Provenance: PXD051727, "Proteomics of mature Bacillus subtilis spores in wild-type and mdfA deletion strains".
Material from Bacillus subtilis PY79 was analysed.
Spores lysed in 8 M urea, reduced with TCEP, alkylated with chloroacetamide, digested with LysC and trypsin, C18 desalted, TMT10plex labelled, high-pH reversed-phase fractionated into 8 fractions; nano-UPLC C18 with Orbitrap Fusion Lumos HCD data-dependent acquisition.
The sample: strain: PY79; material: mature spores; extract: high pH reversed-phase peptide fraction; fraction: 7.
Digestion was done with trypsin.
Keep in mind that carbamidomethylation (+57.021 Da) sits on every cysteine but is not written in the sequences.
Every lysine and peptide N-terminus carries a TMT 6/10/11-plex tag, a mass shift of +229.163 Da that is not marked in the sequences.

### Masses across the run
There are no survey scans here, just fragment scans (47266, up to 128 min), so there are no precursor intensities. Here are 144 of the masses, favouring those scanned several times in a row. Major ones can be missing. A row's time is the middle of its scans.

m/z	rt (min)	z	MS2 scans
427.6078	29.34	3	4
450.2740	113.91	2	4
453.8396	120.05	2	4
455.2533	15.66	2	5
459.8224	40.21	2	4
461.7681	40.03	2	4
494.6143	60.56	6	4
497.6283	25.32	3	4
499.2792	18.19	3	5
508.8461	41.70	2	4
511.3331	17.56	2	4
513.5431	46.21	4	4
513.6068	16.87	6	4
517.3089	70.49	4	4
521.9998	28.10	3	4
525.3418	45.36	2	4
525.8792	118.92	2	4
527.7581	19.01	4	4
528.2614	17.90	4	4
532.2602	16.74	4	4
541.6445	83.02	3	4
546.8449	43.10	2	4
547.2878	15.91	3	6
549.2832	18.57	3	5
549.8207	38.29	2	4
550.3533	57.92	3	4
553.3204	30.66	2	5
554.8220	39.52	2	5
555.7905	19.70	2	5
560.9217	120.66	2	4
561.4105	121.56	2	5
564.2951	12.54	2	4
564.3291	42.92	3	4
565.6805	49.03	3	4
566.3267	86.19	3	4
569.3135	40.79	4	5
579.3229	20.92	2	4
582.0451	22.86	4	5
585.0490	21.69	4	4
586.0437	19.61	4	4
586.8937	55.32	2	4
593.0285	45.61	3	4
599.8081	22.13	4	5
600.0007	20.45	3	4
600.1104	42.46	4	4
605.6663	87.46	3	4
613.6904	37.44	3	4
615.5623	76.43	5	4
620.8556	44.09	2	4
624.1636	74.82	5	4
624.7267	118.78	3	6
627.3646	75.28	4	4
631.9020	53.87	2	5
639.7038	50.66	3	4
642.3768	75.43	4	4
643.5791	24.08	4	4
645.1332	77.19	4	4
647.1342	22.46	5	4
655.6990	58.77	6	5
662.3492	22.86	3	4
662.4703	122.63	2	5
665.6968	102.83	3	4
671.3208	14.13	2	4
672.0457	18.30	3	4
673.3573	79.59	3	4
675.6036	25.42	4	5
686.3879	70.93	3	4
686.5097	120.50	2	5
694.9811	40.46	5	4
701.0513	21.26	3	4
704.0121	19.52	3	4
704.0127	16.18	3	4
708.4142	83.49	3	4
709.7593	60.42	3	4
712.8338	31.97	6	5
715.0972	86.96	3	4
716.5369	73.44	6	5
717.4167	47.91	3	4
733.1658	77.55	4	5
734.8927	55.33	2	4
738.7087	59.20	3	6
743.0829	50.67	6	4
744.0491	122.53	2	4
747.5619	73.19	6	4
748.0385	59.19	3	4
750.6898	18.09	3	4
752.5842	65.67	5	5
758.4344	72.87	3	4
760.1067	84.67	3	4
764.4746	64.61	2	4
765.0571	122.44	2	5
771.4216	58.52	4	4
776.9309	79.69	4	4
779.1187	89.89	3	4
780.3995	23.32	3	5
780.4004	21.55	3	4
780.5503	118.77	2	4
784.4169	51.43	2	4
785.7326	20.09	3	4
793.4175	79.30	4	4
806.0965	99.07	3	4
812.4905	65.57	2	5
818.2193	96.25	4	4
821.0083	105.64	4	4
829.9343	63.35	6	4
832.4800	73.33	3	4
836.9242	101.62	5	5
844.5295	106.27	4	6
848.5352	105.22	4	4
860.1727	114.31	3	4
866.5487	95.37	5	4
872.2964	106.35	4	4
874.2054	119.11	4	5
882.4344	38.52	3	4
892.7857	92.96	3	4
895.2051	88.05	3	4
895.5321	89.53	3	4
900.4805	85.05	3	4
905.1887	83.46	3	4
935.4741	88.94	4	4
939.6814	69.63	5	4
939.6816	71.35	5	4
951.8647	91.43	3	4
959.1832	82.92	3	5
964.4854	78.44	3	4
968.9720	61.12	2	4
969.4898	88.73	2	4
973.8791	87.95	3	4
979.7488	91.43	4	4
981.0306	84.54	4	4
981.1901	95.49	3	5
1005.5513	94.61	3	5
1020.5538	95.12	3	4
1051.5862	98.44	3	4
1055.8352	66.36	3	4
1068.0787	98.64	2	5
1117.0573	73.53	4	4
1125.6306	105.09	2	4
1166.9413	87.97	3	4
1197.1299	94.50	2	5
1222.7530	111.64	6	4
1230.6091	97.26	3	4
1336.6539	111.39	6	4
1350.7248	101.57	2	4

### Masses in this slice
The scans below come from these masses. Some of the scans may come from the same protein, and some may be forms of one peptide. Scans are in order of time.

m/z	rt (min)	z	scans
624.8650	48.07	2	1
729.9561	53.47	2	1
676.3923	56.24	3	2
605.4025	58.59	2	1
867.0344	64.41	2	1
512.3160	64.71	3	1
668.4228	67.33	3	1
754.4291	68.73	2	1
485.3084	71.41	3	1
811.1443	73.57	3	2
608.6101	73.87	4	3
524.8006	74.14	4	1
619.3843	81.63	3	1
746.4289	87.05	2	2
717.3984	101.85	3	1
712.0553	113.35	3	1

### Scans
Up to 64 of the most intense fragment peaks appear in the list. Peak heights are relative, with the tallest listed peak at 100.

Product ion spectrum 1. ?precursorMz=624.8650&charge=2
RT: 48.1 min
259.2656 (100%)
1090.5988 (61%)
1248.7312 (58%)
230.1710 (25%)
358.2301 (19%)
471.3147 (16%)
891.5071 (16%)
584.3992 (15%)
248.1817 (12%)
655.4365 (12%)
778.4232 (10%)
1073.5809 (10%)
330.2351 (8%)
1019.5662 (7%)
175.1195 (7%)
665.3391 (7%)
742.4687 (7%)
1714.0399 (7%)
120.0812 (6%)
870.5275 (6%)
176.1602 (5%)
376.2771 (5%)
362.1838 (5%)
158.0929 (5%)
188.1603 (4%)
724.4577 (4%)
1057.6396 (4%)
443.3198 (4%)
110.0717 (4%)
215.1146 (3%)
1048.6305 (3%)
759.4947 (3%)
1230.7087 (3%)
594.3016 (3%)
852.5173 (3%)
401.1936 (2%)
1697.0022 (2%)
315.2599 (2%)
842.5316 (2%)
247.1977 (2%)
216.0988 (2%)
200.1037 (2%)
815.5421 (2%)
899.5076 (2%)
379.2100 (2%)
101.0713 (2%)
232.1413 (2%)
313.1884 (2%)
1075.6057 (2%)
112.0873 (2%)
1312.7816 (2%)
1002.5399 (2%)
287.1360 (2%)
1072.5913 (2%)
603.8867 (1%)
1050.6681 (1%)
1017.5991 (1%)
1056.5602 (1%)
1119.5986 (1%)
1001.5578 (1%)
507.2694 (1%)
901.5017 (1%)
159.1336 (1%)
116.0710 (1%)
Labelled peaks: y1 +R 175.1195; y2 +G 232.1413; y3 +F 379.2100; y4 +Q 507.2694; y5 +S 594.3016; y6 +A 665.3391; y7 +I 778.4232; y8 +I 891.5071; b1 +Q 358.2301; b2 +I 471.3147; b3 +I 584.3992; b4 +A 655.4365; b5 +S 742.4687; b6 +Q 870.5275; b7 +F 1017.5991; y1-NH3 158.0929; y2-NH3 215.1146; y3-NH3 362.1838; b5-H2O 724.4577; b6-H2O 852.5173; a1 330.2351; a2 443.3198; a6 842.5316; prec 1248.7312; int(ASQ) 287.1360; imm. Q 101.0713; imm. R-NH3 112.0873; imm. F 120.0812; intact tag 230.1710
Plausible peptides:
  QIIASQFGR 0.99

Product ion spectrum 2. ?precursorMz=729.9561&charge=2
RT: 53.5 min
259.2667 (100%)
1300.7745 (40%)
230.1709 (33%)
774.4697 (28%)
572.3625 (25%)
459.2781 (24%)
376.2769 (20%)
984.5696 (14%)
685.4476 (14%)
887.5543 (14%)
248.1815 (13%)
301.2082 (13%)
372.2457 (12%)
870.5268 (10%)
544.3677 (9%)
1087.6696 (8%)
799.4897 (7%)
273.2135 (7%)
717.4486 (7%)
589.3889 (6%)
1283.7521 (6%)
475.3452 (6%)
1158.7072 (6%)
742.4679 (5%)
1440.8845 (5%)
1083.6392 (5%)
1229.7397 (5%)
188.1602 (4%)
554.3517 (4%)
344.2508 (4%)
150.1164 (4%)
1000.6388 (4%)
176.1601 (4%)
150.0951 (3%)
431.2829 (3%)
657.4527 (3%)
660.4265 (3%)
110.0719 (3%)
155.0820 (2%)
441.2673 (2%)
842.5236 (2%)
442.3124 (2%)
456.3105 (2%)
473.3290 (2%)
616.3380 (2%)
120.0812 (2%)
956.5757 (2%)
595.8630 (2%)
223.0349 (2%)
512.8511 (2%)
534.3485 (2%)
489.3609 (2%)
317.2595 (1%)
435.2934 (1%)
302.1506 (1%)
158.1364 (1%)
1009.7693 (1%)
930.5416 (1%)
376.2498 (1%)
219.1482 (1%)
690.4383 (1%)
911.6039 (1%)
Labelled peaks: y1 +K 376.2769; y2 +V 475.3452; y3 +N 589.3889; y4 +A 660.4265; y5 +G 717.4486; y6 +G 774.4697; y7 +I 887.5543; y8 +L 1000.6388; y9 +S 1087.6696; y10 +A 1158.7072; b1 +A 301.2082; b2 +A 372.2457; b3 +S 459.2781; b4 +L 572.3625; b5 +I 685.4476; b6 +G 742.4679; b7 +G 799.4897; b8 +A 870.5268; b9 +N 984.5696; b10 +V 1083.6392; b3-H2O 441.2673; b4-H2O 554.3517; a1 273.2135; a2 344.2508; a3 431.2829; a4 544.3677; a5 657.4527; a9 956.5757; intact tag 230.1709
Plausible peptides:
  AASLIGGANVK 0.99

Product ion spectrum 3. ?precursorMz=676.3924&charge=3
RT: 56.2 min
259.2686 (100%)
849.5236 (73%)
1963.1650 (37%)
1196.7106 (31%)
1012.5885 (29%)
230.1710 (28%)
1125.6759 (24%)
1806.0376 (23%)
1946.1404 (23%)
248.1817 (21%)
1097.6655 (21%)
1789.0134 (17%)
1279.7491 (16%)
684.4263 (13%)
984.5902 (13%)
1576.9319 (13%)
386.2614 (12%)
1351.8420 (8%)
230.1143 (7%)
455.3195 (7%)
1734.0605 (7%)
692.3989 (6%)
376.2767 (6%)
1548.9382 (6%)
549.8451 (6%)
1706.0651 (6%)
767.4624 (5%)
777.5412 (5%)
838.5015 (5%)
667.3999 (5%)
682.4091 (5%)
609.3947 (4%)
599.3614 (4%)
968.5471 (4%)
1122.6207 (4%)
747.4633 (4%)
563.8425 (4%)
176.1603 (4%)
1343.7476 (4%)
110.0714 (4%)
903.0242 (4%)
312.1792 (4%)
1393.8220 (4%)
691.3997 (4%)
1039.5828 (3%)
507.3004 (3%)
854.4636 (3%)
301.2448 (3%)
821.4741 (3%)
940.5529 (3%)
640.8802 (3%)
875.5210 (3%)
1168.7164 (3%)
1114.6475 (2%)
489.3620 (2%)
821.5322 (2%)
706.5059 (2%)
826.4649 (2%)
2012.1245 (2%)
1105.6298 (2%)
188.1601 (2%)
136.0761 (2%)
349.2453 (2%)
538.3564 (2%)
Labelled peaks: y2 +PN 230.1143; y4 +PK 684.4263; b3 +FKD 849.5236; b4 +Y 1012.5885; b5 +I 1125.6759; b6 +A 1196.7106; b7 +M(+15.99) 1343.7476; y4-NH3 667.3999; y5-CH4SO 767.4624; y6-CH4SO 838.5015; y8-CH4SO 1114.6475; b7-CH4SO 1279.7491; b9-CH4SO 1734.0605; a1 349.2453; a2 706.5059; a3 821.5322; a4 984.5902; a6 1168.7164; imm. Y 136.0761; intact tag 230.1710
Plausible peptides:
  FKDYIAM(+15.99)PKPN 0.99

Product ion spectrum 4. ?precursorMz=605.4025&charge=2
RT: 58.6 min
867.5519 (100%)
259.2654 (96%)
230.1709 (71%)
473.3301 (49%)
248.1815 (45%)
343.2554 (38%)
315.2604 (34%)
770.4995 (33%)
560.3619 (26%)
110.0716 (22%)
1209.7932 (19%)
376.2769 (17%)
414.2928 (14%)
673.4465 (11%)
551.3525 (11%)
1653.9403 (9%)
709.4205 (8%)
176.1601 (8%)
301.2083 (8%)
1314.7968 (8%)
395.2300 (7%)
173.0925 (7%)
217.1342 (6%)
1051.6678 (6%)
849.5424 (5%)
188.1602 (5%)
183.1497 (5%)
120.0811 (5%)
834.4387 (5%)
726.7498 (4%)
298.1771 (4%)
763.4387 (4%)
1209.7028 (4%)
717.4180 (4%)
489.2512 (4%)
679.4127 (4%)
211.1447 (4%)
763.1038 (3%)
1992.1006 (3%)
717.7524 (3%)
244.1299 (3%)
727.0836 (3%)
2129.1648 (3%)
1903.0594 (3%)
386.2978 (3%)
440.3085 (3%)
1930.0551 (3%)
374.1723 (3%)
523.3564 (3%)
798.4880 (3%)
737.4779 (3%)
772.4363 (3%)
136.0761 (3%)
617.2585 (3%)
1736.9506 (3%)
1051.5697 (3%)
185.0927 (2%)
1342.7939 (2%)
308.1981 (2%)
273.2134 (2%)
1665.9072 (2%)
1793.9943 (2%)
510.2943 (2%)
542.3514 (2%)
Labelled peaks: y1 +K 376.2769; y2 +P 473.3301; y3 +S 560.3619; y4 +L 673.4465; y5 +P 770.4995; y6 +P 867.5519; b1 +L 343.2554; b2 +P 440.3085; b5 +PLS 737.4779; y3-H2O 542.3514; y6-H2O 849.5424; a1 315.2604; prec 1209.7932; int(PL-CO) 183.1497; int(SP) 185.0927; int(PL) 211.1447; int(PLS) 298.1771; int(PPL) 308.1981; int(PPLS) 395.2300; intact tag 230.1709
Plausible peptides:
  LPPLSPK 0.99

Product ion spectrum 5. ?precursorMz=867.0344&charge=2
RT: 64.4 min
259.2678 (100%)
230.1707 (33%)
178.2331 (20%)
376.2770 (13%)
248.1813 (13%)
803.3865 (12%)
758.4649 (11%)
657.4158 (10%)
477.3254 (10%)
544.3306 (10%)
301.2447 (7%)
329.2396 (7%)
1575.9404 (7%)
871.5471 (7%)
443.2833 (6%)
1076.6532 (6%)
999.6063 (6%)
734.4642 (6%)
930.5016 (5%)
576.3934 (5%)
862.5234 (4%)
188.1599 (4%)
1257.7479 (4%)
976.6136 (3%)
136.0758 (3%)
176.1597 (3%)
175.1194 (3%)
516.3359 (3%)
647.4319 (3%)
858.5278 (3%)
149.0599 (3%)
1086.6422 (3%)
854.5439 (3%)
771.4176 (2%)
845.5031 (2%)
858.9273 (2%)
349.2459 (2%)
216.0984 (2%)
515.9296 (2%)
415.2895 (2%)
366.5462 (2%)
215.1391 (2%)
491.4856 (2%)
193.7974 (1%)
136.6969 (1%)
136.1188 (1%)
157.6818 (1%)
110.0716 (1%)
Labelled peaks: y1 +K 376.2770; y2 +T 477.3254; y3 +V 576.3934; y4 +A 647.4319; y5 +S 734.4642; y6 +Q 862.5234; y8 +TL 1076.6532; b1 +V 329.2396; b2 +N 443.2833; b3 +T 544.3306; b4 +L 657.4158; b5 +T 758.4649; b6 +L 871.5471; b7 +Q 999.6063; b8 +S 1086.6422; y6-NH3 845.5031; a1 301.2447; a2 415.2895; a3 516.3359; prec-NH3++ 858.5278; intact tag 230.1707
Plausible peptides:
  VNTLTLQSAVTK 0.99

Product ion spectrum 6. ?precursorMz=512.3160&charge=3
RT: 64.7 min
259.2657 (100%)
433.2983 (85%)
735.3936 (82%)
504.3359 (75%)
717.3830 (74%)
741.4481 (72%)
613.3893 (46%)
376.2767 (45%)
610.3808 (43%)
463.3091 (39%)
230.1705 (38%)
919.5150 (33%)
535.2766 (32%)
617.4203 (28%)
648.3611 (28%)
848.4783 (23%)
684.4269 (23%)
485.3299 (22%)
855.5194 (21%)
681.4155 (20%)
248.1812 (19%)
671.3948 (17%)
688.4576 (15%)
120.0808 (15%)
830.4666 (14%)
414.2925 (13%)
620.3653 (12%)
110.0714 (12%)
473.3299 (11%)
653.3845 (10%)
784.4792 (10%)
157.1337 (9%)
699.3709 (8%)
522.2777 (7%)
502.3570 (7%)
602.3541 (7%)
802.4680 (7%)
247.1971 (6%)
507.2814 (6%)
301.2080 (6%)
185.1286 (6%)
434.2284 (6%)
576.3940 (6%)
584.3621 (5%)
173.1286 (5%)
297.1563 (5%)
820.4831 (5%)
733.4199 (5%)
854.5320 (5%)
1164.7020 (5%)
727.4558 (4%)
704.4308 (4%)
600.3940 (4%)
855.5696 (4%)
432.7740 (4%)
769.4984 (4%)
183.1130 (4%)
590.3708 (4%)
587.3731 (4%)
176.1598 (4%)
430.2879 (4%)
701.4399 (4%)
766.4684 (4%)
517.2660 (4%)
Labelled peaks: y1 +K 376.2767; y2 +S 463.3091; y3 +F 610.3808; y4 +A 681.4155; b1 +A 301.2080; b2 +I 414.2925; b3 +A 485.3299; b4 +Q 613.3893; b5 +A 684.4269; b6 +G 741.4481; b7 +L 854.5320; imm. F 120.0808; intact tag 230.1705
Plausible peptides:
  AIAQAGLAFSK 0.99

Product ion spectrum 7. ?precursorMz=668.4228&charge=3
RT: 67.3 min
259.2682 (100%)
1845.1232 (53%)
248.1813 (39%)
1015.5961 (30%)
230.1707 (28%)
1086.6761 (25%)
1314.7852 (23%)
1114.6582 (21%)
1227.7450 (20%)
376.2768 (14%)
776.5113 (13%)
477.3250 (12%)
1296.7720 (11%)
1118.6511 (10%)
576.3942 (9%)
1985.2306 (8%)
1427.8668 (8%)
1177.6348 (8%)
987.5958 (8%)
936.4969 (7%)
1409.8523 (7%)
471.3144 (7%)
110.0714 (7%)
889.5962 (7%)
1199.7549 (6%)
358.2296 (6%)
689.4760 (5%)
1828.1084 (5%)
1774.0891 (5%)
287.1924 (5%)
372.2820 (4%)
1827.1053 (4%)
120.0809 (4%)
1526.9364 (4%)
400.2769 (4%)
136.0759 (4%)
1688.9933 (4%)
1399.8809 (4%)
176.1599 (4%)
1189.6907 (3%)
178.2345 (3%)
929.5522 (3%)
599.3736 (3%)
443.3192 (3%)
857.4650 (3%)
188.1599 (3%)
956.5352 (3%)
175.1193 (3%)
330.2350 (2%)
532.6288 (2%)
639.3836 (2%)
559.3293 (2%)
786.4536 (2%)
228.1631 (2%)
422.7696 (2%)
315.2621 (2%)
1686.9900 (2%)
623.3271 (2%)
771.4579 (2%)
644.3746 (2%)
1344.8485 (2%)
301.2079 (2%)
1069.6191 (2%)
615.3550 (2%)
Labelled peaks: y1 +K 376.2768; y2 +T 477.3250; y3 +V 576.3942; y4 +L 689.4760; y5 +S 776.5113; y6 +L 889.5962; b1 +A 301.2079; b2 +G 358.2296; b4++ +KE 422.7696; b6 +GN 1015.5961; b7 +V 1114.6582; b8 +L 1227.7450; b9 +S 1314.7852; b10 +L 1427.8668; b11 +V 1526.9364; b9-H2O 1296.7720; b10-H2O 1409.8523; a2 330.2350; a6 987.5958; a7 1086.6761; a8 1199.7549; a10 1399.8809; intact tag 230.1707
Plausible peptides:
  AGKEGNVLSLVTK 0.99

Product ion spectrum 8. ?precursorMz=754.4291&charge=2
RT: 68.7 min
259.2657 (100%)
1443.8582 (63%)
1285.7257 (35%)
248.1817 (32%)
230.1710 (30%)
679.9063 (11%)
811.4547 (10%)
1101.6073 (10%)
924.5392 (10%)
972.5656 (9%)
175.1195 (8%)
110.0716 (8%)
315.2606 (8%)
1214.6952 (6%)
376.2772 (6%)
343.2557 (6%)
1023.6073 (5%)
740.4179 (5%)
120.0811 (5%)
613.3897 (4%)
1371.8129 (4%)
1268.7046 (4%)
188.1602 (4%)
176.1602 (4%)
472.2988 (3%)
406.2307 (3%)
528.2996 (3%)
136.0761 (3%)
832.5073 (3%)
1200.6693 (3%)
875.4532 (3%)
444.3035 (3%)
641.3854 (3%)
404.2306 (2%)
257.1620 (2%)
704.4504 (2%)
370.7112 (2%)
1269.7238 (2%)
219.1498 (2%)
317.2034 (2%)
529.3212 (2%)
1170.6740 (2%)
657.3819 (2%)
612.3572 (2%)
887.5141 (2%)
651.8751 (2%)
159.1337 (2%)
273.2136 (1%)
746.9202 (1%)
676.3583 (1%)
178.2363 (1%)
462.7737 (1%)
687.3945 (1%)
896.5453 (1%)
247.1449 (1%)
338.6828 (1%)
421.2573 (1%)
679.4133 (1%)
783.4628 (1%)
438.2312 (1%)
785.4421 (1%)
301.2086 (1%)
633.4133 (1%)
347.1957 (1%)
Labelled peaks: y1 +R 175.1195; y3 +FV 421.2573; y5 +LV 633.4133; y6 +A 704.4504; y7 +Q 832.5073; b1 +L 343.2557; b2 +E 472.2988; b3 +G 529.3212; b4 +M(+15.99) 676.3583; b6 +QA 875.4532; y2-NH3 257.1620; y3-NH3 404.2306; y9-CH4SO 972.5656; y10-CH4SO 1101.6073; b4-CH4SO 612.3572; b5-CH4SO 740.4179; b6-CH4SO 811.4547; b7-CH4SO 924.5392; b8-CH4SO 1023.6073; b9-CH4SO 1170.6740; a1 315.2606; a2 444.3035; imm. F 120.0811; intact tag 230.1710
Plausible peptides:
  LEGM(+15.99)QALVFVR 0.90

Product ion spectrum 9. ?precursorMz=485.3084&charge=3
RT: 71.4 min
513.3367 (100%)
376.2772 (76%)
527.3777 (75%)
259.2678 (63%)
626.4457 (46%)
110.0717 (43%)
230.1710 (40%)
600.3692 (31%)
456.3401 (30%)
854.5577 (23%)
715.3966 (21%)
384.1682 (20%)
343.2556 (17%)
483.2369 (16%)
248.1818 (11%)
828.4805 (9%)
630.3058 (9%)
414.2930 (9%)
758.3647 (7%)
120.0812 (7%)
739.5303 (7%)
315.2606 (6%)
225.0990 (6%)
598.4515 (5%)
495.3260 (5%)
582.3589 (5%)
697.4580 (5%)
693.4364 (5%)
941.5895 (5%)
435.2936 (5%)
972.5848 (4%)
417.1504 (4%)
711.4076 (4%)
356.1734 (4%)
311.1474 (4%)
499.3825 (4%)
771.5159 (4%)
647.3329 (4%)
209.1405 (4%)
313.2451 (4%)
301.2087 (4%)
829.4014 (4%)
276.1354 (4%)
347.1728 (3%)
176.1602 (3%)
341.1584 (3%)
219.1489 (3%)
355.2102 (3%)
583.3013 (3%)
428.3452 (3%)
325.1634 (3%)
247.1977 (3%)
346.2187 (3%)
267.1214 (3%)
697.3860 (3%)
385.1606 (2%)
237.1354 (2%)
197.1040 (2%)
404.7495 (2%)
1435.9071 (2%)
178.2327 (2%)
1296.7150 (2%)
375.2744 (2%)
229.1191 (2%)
Labelled peaks: y1 +K 376.2772; y2 +H 513.3367; y3 +S 600.3692; y4 +D 715.3966; y5 +L 828.4805; b1 +L 343.2556; b2 +L 456.3401; b3 +A 527.3777; b4 +V 626.4457; b5 +L 739.5303; b6 +D 854.5577; b7 +S 941.5895; y2-H2O 495.3260; y3-H2O 582.3589; y4-H2O 697.3860; a1 315.2606; a2 428.3452; a3 499.3825; a4 598.4515; int(SH-CO) 197.1040; int(SH) 225.0990; int(LD) 229.1191; imm. H 110.0717; intact tag 230.1710
Plausible peptides:
  LLAVLDSHK 0.99

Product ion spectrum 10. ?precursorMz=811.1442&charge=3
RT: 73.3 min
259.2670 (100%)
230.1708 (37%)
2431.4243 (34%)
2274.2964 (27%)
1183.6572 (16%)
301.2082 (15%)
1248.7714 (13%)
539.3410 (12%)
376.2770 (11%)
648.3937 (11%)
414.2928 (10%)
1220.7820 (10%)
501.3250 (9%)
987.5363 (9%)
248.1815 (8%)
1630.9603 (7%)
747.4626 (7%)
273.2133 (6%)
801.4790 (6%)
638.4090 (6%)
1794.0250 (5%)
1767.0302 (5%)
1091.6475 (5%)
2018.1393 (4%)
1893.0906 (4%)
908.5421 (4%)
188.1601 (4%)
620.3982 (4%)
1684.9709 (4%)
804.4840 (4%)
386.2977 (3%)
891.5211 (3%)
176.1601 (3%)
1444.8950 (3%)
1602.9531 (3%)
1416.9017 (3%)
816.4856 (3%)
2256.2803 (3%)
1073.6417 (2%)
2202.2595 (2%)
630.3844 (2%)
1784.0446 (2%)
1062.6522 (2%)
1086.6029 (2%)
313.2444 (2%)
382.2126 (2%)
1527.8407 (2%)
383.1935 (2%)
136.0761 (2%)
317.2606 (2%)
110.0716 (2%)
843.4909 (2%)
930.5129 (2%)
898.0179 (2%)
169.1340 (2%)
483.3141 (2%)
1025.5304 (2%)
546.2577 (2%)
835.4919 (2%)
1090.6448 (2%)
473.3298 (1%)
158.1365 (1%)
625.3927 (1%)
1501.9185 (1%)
Labelled peaks: y1 +K 376.2770; y2 +Y 539.3410; y3 +V 638.4090; y4 +Y 801.4790; y5 +E 930.5129; y6 +G 987.5363; y7 +V 1086.6029; y8 +P 1183.6572; y11 +GSK 1684.9709; y12 +V 1784.0446; y14 +SF 2018.1393; b1 +A 301.2082; b2 +I 414.2928; b3 +S 501.3250; b4 +F 648.3937; b5 +V 747.4626; b6 +G 804.4840; b7 +S 891.5211; b8 +K 1248.7714; b10 +PV 1444.8950; b11 +G 1501.9185; b12 +E 1630.9603; b13 +Y 1794.0250; b14 +V 1893.0906; y3-H2O 620.3982; b3-H2O 483.3141; b4-H2O 630.3844; a1 273.2133; a2 386.2977; a3 473.3298; a8 1220.7820; a10 1416.9017; prec 2431.4243; int(PVGE) 383.1935; int(PVGEY) 546.2577; imm. Y 136.0761; intact tag 230.1708
Plausible peptides:
  AISFVGSKPVGEYVYK 0.99

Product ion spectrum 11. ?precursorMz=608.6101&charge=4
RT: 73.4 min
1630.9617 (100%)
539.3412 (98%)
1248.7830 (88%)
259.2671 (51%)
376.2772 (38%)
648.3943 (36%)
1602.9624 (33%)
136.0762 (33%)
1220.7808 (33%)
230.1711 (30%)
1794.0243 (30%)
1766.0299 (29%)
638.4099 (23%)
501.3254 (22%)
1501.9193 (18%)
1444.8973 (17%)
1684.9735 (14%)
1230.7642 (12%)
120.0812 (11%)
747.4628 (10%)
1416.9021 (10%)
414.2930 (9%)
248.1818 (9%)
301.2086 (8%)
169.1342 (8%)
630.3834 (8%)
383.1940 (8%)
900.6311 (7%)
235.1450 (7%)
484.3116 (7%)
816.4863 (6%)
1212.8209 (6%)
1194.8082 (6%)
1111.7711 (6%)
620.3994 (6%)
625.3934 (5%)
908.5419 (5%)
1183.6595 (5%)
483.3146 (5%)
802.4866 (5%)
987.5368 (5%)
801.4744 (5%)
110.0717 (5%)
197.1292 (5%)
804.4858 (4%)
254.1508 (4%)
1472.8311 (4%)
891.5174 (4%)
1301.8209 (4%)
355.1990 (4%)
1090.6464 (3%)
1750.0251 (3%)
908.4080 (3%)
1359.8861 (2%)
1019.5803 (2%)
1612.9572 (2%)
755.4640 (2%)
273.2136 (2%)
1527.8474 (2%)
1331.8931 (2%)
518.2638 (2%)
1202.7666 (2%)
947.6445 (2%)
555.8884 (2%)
Same neutral mass as scan 10, in a different charge state and at about the same time. Shared peaks include scan 10's b13, y1, y2, y3, y4, y6, y8 and y11.
Labelled peaks: y1 +K 376.2772; y2 +Y 539.3412; y3 +V 638.4099; y4 +Y 801.4744; y6 +GE 987.5368; y8 +PV 1183.6595; y11 +GSK 1684.9735; b1 +A 301.2086; b2 +I 414.2930; b3 +S 501.3254; b4 +F 648.3943; b5 +V 747.4628; b6 +G 804.4858; b7 +S 891.5174; b8 +K 1248.7830; b10 +PV 1444.8973; b11 +G 1501.9193; b12 +E 1630.9617; b13 +Y 1794.0243; y3-H2O 620.3994; y12-H2O 1766.0299; b3-H2O 483.3146; b4-H2O 630.3834; b8-H2O 1230.7642; b12-H2O 1612.9572; b15-H2O++ 1019.5803; a1 273.2136; a8 1220.7808; a10 1416.9021; a12 1602.9624; int(PV-CO) 169.1342; int(PV) 197.1292; int(PVG) 254.1508; int(PVGE) 383.1940; imm. F 120.0812; imm. Y 136.0762; intact tag 230.1711
Plausible peptides:
  AISFVGSKPVGEYVYK 0.99

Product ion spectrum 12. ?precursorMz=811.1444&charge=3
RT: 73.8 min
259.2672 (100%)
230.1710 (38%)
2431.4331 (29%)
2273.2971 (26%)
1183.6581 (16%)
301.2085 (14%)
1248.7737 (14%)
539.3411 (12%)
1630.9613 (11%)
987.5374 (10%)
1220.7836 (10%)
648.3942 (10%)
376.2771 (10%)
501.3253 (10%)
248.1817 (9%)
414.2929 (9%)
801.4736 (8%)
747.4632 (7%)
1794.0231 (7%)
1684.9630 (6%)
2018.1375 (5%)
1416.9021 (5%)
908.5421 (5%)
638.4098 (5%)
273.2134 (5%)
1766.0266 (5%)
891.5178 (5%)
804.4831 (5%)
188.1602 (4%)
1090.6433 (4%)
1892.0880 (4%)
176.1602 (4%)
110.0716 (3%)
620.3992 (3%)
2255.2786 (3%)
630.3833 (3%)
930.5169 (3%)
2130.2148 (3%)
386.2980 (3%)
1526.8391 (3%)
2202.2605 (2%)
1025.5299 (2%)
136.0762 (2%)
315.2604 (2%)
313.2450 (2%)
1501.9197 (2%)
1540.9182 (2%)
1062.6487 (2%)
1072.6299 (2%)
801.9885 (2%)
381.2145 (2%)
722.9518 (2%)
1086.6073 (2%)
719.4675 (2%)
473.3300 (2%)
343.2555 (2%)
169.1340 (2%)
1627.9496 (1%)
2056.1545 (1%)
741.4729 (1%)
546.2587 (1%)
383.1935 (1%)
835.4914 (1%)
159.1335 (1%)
The same neutral mass as scan 11, at another charge and at about the same time. The peaks in common include scan 11's b13, y1, y2, y3, y4, y6, y8 and y11.
Labelled peaks: y1 +K 376.2771; y2 +Y 539.3411; y3 +V 638.4098; y4 +Y 801.4736; y5 +E 930.5169; y6 +G 987.5374; y7 +V 1086.6073; y8 +P 1183.6581; y9 +K 1540.9182; y10 +S 1627.9496; y11 +G 1684.9630; y14 +SFV 2018.1375; b1 +A 301.2085; b2 +I 414.2929; b3 +S 501.3253; b4 +F 648.3942; b5 +V 747.4632; b6 +G 804.4831; b7 +S 891.5178; b8 +K 1248.7737; b10++ +PV 722.9518; b11 +G 1501.9197; b12 +E 1630.9613; b13 +Y 1794.0231; b15 +VY 2056.1545; y3-H2O 620.3992; y12-H2O 1766.0266; b4-H2O 630.3833; a1 273.2134; a2 386.2980; a3 473.3300; a5 719.4675; a8 1220.7836; prec 2431.4331; int(PVGE) 383.1935; int(PVGEY) 546.2587; imm. Y 136.0762; intact tag 230.1710
Plausible peptides:
  AISFVGSKPVGEYVYK 0.99

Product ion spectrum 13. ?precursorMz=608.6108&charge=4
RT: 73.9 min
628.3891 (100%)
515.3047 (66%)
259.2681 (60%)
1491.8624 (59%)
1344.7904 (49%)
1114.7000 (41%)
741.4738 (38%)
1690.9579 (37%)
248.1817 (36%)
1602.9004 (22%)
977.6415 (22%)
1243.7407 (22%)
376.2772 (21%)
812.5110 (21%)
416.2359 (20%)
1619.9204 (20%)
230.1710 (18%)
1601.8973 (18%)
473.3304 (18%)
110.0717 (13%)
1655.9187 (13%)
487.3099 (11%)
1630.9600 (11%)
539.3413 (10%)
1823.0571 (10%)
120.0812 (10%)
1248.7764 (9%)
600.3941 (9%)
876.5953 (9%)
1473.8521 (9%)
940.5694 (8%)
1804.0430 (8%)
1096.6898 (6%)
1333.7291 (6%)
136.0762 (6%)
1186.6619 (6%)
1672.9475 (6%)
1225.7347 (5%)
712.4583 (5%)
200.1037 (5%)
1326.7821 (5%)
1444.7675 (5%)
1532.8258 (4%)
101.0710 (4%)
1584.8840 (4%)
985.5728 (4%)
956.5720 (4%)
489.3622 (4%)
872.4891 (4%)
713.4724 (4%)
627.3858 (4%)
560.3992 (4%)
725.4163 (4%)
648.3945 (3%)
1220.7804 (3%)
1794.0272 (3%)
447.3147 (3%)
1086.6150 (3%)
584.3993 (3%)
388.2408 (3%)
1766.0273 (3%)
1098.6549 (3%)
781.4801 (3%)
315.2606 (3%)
The same neutral mass as scan 12, in a different charge state and at about the same time. The peaks in common include scan 12's b4, b8, b12, b13, y1, y2 and y7.
Labelled peaks: y1 +K 376.2772; y2 +Y 539.3413; y7 1086.6150; b4 648.3945; b8 1248.7764; b12 1630.9600; b13 +Y 1794.0272; y12-H2O 1766.0273; a3 473.3304; a8 1220.7804; imm. F 120.0812; imm. Y 136.0762; intact tag 230.1710
Plausible peptides:
  AISFVGSKPVGEYVYK 0.90

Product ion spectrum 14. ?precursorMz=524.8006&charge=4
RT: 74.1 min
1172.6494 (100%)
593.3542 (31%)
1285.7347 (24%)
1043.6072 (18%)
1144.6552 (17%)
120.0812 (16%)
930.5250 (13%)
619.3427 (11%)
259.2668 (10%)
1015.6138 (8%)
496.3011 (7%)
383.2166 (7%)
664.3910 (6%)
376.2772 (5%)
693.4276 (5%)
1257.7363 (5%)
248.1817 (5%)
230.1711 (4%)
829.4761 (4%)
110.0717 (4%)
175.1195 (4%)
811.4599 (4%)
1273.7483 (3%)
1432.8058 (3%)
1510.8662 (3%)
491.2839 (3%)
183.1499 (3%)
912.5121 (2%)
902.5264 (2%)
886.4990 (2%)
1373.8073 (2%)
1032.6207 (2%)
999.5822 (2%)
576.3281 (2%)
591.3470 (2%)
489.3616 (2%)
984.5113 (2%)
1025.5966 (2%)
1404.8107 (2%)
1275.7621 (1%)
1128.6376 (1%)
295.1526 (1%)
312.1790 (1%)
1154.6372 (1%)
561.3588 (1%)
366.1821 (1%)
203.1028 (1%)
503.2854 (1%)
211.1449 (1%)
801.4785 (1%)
Labelled peaks: y1 +R 175.1195; y2 +H 312.1790; y3 +A 383.2166; y4 +L 496.3011; y5 +P 593.3542; y6 +A 664.3910; y7 +F 811.4599; b5 829.4761; b6 +T 930.5250; b7 +L 1043.6072; b8 +E 1172.6494; b9 +I 1285.7347; b10 +F 1432.8058; y2-NH3 295.1526; y5-NH3 576.3281; b6-H2O 912.5121; b7-H2O 1025.5966; b8-H2O 1154.6372; a5 801.4785; a6 902.5264; a7 1015.6138; a8 1144.6552; a9 1257.7363; a10 1404.8107; int(PL-CO) 183.1499; int(PL) 211.1449; int(LEIF) 503.2854; imm. H 110.0717; imm. F 120.0812; intact tag 230.1711
Plausible peptides:
  RISNETLEIFAPLAHR 0.99

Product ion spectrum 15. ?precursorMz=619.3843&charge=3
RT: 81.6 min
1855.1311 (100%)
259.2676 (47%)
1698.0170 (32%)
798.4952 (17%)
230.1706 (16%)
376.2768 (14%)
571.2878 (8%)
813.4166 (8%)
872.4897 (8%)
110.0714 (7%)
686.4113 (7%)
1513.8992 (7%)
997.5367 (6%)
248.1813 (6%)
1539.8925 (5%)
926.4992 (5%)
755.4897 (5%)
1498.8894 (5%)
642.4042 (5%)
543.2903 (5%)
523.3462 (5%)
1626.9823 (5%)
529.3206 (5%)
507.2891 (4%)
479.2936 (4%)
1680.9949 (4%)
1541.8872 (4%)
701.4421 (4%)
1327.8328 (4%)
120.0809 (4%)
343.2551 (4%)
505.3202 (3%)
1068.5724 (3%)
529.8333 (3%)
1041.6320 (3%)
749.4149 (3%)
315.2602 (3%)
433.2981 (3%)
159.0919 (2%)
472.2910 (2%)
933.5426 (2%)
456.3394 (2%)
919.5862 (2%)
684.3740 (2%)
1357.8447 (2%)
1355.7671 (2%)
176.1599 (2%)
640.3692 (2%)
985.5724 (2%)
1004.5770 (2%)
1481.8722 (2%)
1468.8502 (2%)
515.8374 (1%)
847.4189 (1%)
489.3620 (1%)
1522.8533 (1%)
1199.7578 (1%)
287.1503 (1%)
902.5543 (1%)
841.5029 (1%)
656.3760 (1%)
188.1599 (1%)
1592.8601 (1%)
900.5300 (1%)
Labelled peaks: y1 +K 376.2768; y2 +E 505.3202; y4 +PV 701.4421; y5 +P 798.4952; y9 1327.8328; y11 +GE 1513.8992; b1 +L 343.2551; b3 +GE 529.3206; b4 +I 642.4042; b5 +L 755.4897; b6 +F 902.5543; b7++ +R 529.8333; b7-NH3 1041.6320; a1 315.2602; imm. F 120.0809; intact tag 230.1706
Plausible peptides:
  LGEILFRPPVEK 0.99

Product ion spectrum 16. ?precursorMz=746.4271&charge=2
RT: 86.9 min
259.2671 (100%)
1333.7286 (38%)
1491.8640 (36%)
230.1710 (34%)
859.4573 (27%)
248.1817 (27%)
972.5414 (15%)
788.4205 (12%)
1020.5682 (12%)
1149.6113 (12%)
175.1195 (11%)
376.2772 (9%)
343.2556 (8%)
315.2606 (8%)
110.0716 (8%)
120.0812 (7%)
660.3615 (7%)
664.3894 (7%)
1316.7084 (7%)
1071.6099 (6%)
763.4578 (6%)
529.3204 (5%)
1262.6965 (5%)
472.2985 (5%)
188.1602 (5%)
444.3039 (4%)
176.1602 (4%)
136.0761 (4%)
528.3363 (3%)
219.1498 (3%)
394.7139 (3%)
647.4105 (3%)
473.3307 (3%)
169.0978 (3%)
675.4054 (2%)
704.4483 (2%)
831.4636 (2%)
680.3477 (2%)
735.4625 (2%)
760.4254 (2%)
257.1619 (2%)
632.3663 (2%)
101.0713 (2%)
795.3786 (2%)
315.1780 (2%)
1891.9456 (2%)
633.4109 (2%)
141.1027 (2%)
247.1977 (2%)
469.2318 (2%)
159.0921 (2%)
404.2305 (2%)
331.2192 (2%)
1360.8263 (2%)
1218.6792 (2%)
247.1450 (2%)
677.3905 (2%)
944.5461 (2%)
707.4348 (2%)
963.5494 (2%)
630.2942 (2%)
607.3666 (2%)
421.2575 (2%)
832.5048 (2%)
Against scan 8, the neutral mass is about 16.00 Da lighter. The peaks in common include that scan's b1, b2, b3, y1, y3, y5, y6 and y7. Moved by the same mass: that scan's b4 to 660.3615, b6 to 859.4573.
Labelled peaks: y1 +R 175.1195; y3 +FV 421.2575; y5 +LV 633.4109; y6 +A 704.4483; y7 +Q 832.5048; y8 +M 963.5494; y9 +G 1020.5682; y10 +E 1149.6113; b1 +L 343.2556; b2 +E 472.2985; b3 +G 529.3204; b4 +M 660.3615; b5 +Q 788.4205; b6 +A 859.4573; b7 +L 972.5414; b8 +V 1071.6099; b9 +F 1218.6792; y2-NH3 257.1619; y3-NH3 404.2305; a1 315.2606; a2 444.3039; a4 632.3663; a5 760.4254; a6 831.4636; a7 944.5461; prec 1491.8640; imm. Q 101.0713; imm. F 120.0812; intact tag 230.1710
Plausible peptides:
  LEGMQALVFVR 0.90

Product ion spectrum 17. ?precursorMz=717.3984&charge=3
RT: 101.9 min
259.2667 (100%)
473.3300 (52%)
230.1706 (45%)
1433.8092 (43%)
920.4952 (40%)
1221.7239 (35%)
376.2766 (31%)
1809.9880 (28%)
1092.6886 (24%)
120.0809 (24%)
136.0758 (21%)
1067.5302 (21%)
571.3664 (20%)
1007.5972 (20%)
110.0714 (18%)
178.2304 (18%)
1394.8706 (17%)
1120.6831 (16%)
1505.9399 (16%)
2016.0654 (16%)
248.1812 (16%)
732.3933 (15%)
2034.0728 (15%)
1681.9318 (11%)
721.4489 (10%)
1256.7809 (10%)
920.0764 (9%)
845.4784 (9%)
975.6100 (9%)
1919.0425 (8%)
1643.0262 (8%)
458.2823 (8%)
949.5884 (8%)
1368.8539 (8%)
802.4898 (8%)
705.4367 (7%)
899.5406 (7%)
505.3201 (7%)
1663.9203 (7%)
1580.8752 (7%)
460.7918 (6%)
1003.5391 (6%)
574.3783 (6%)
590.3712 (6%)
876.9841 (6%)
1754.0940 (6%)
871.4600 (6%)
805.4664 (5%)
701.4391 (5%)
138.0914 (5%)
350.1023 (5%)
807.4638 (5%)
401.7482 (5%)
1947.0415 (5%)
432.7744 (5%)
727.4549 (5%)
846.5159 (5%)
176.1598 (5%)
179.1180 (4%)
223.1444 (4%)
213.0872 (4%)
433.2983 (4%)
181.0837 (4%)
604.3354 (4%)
Labelled peaks: y1 +K 376.2766; y2 +P 473.3300; y3 +T 574.3783; y4 +F 721.4489; b2 +ID 458.2823; b3 +L 571.3664; b5 +FS 805.4664; b6 +D 920.4952; b7 +M(+15.99) 1067.5302; int(SDM(+15.99)) 350.1023; imm. F 120.0809; imm. Y 136.0758; intact tag 230.1706
Plausible peptides:
  IDLFSDM(+15.99)VYVFTPK with an M+1 precursor 0.99

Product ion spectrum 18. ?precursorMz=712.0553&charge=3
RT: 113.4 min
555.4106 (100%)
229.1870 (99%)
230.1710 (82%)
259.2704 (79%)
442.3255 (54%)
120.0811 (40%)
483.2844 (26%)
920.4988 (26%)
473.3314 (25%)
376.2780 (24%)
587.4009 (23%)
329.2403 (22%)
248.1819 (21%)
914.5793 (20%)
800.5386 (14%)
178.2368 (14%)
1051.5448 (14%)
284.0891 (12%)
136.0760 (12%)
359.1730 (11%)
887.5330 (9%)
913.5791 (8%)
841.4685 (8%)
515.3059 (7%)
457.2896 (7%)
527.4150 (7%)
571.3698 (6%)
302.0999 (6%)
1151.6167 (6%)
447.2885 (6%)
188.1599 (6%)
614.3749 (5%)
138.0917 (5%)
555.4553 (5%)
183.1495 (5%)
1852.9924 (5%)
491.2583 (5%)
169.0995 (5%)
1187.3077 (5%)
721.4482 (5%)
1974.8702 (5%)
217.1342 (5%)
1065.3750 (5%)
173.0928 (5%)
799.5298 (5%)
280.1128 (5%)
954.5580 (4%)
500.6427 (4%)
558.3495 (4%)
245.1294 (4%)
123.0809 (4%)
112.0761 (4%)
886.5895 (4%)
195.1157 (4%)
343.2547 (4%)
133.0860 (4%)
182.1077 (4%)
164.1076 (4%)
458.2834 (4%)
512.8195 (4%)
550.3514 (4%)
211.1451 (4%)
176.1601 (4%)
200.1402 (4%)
Labelled peaks: y1 +K 376.2780; y2 +P 473.3314; y4 +FT 721.4482; b1 +I 343.2547; b2 +D 458.2834; b3 +L 571.3698; b6 +FSD 920.4988; b7 +M 1051.5448; y6-H2O++ 483.2844; imm. F 120.0811; imm. Y 136.0760; intact tag 230.1710
Plausible peptides:
  IDLFSDMVYVFTPK with an M+1 precursor 0.90

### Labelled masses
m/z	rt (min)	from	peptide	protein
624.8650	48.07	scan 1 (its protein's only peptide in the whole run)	QIIASQFGR	ywlE (rests on one peptide)
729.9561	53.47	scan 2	AASLIGGANVK	yfmL
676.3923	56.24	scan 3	FKDYIAM(+15.99)PKPN	relA
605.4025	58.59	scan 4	LPPLSPK	yjhB
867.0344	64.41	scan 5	VNTLTLQSAVTK	ycgS
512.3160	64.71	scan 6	AIAQAGLAFSK	yjhB
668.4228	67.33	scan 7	AGKEGNVLSLVTK	yfmL
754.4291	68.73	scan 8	LEGM(+15.99)QALVFVR	yfmL
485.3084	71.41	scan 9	LLAVLDSHK	yjhB
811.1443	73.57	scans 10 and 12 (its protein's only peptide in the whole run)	AISFVGSKPVGEYVYK	iolA (rests on one peptide)
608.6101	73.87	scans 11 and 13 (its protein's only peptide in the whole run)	AISFVGSKPVGEYVYK	iolA (rests on one peptide)
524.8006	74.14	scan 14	RISNETLEIFAPLAHR	relA
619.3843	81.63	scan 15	LGEILFRPPVEK	ycgS
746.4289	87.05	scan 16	LEGMQALVFVR	yfmL
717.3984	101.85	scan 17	IDLFSDM(+15.99)VYVFTPK with an M+1 precursor	relA
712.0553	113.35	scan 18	IDLFSDMVYVFTPK with an M+1 precursor	relA

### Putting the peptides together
- Scans 2, 7, 8 and 16: 3 peptides of Probable ATP-dependent RNA helicase YfmL (yfmL, O34750). These scans cover residues 103-113, 239-249 and 334-346 of its 376 residues.
- Scans 3, 14, 17 and 18: 3 peptides of GTP pyrophosphokinase (relA, O54408). These scans cover residues 162-177, 296-306 and 387-400 of its 734 residues.
- Scans 4, 6 and 9: 3 peptides of Putative ADP-ribose pyrophosphatase YjhB (yjhB, C0SPC3). These scans cover residues 17-27, 129-137 and 178-184 of its 208 residues.
- Scans 5 and 15: 2 peptides of Uncharacterized hydrolase YcgS (ycgS, P94396). These scans cover residues 113-124 and 136-147 of its 284 residues.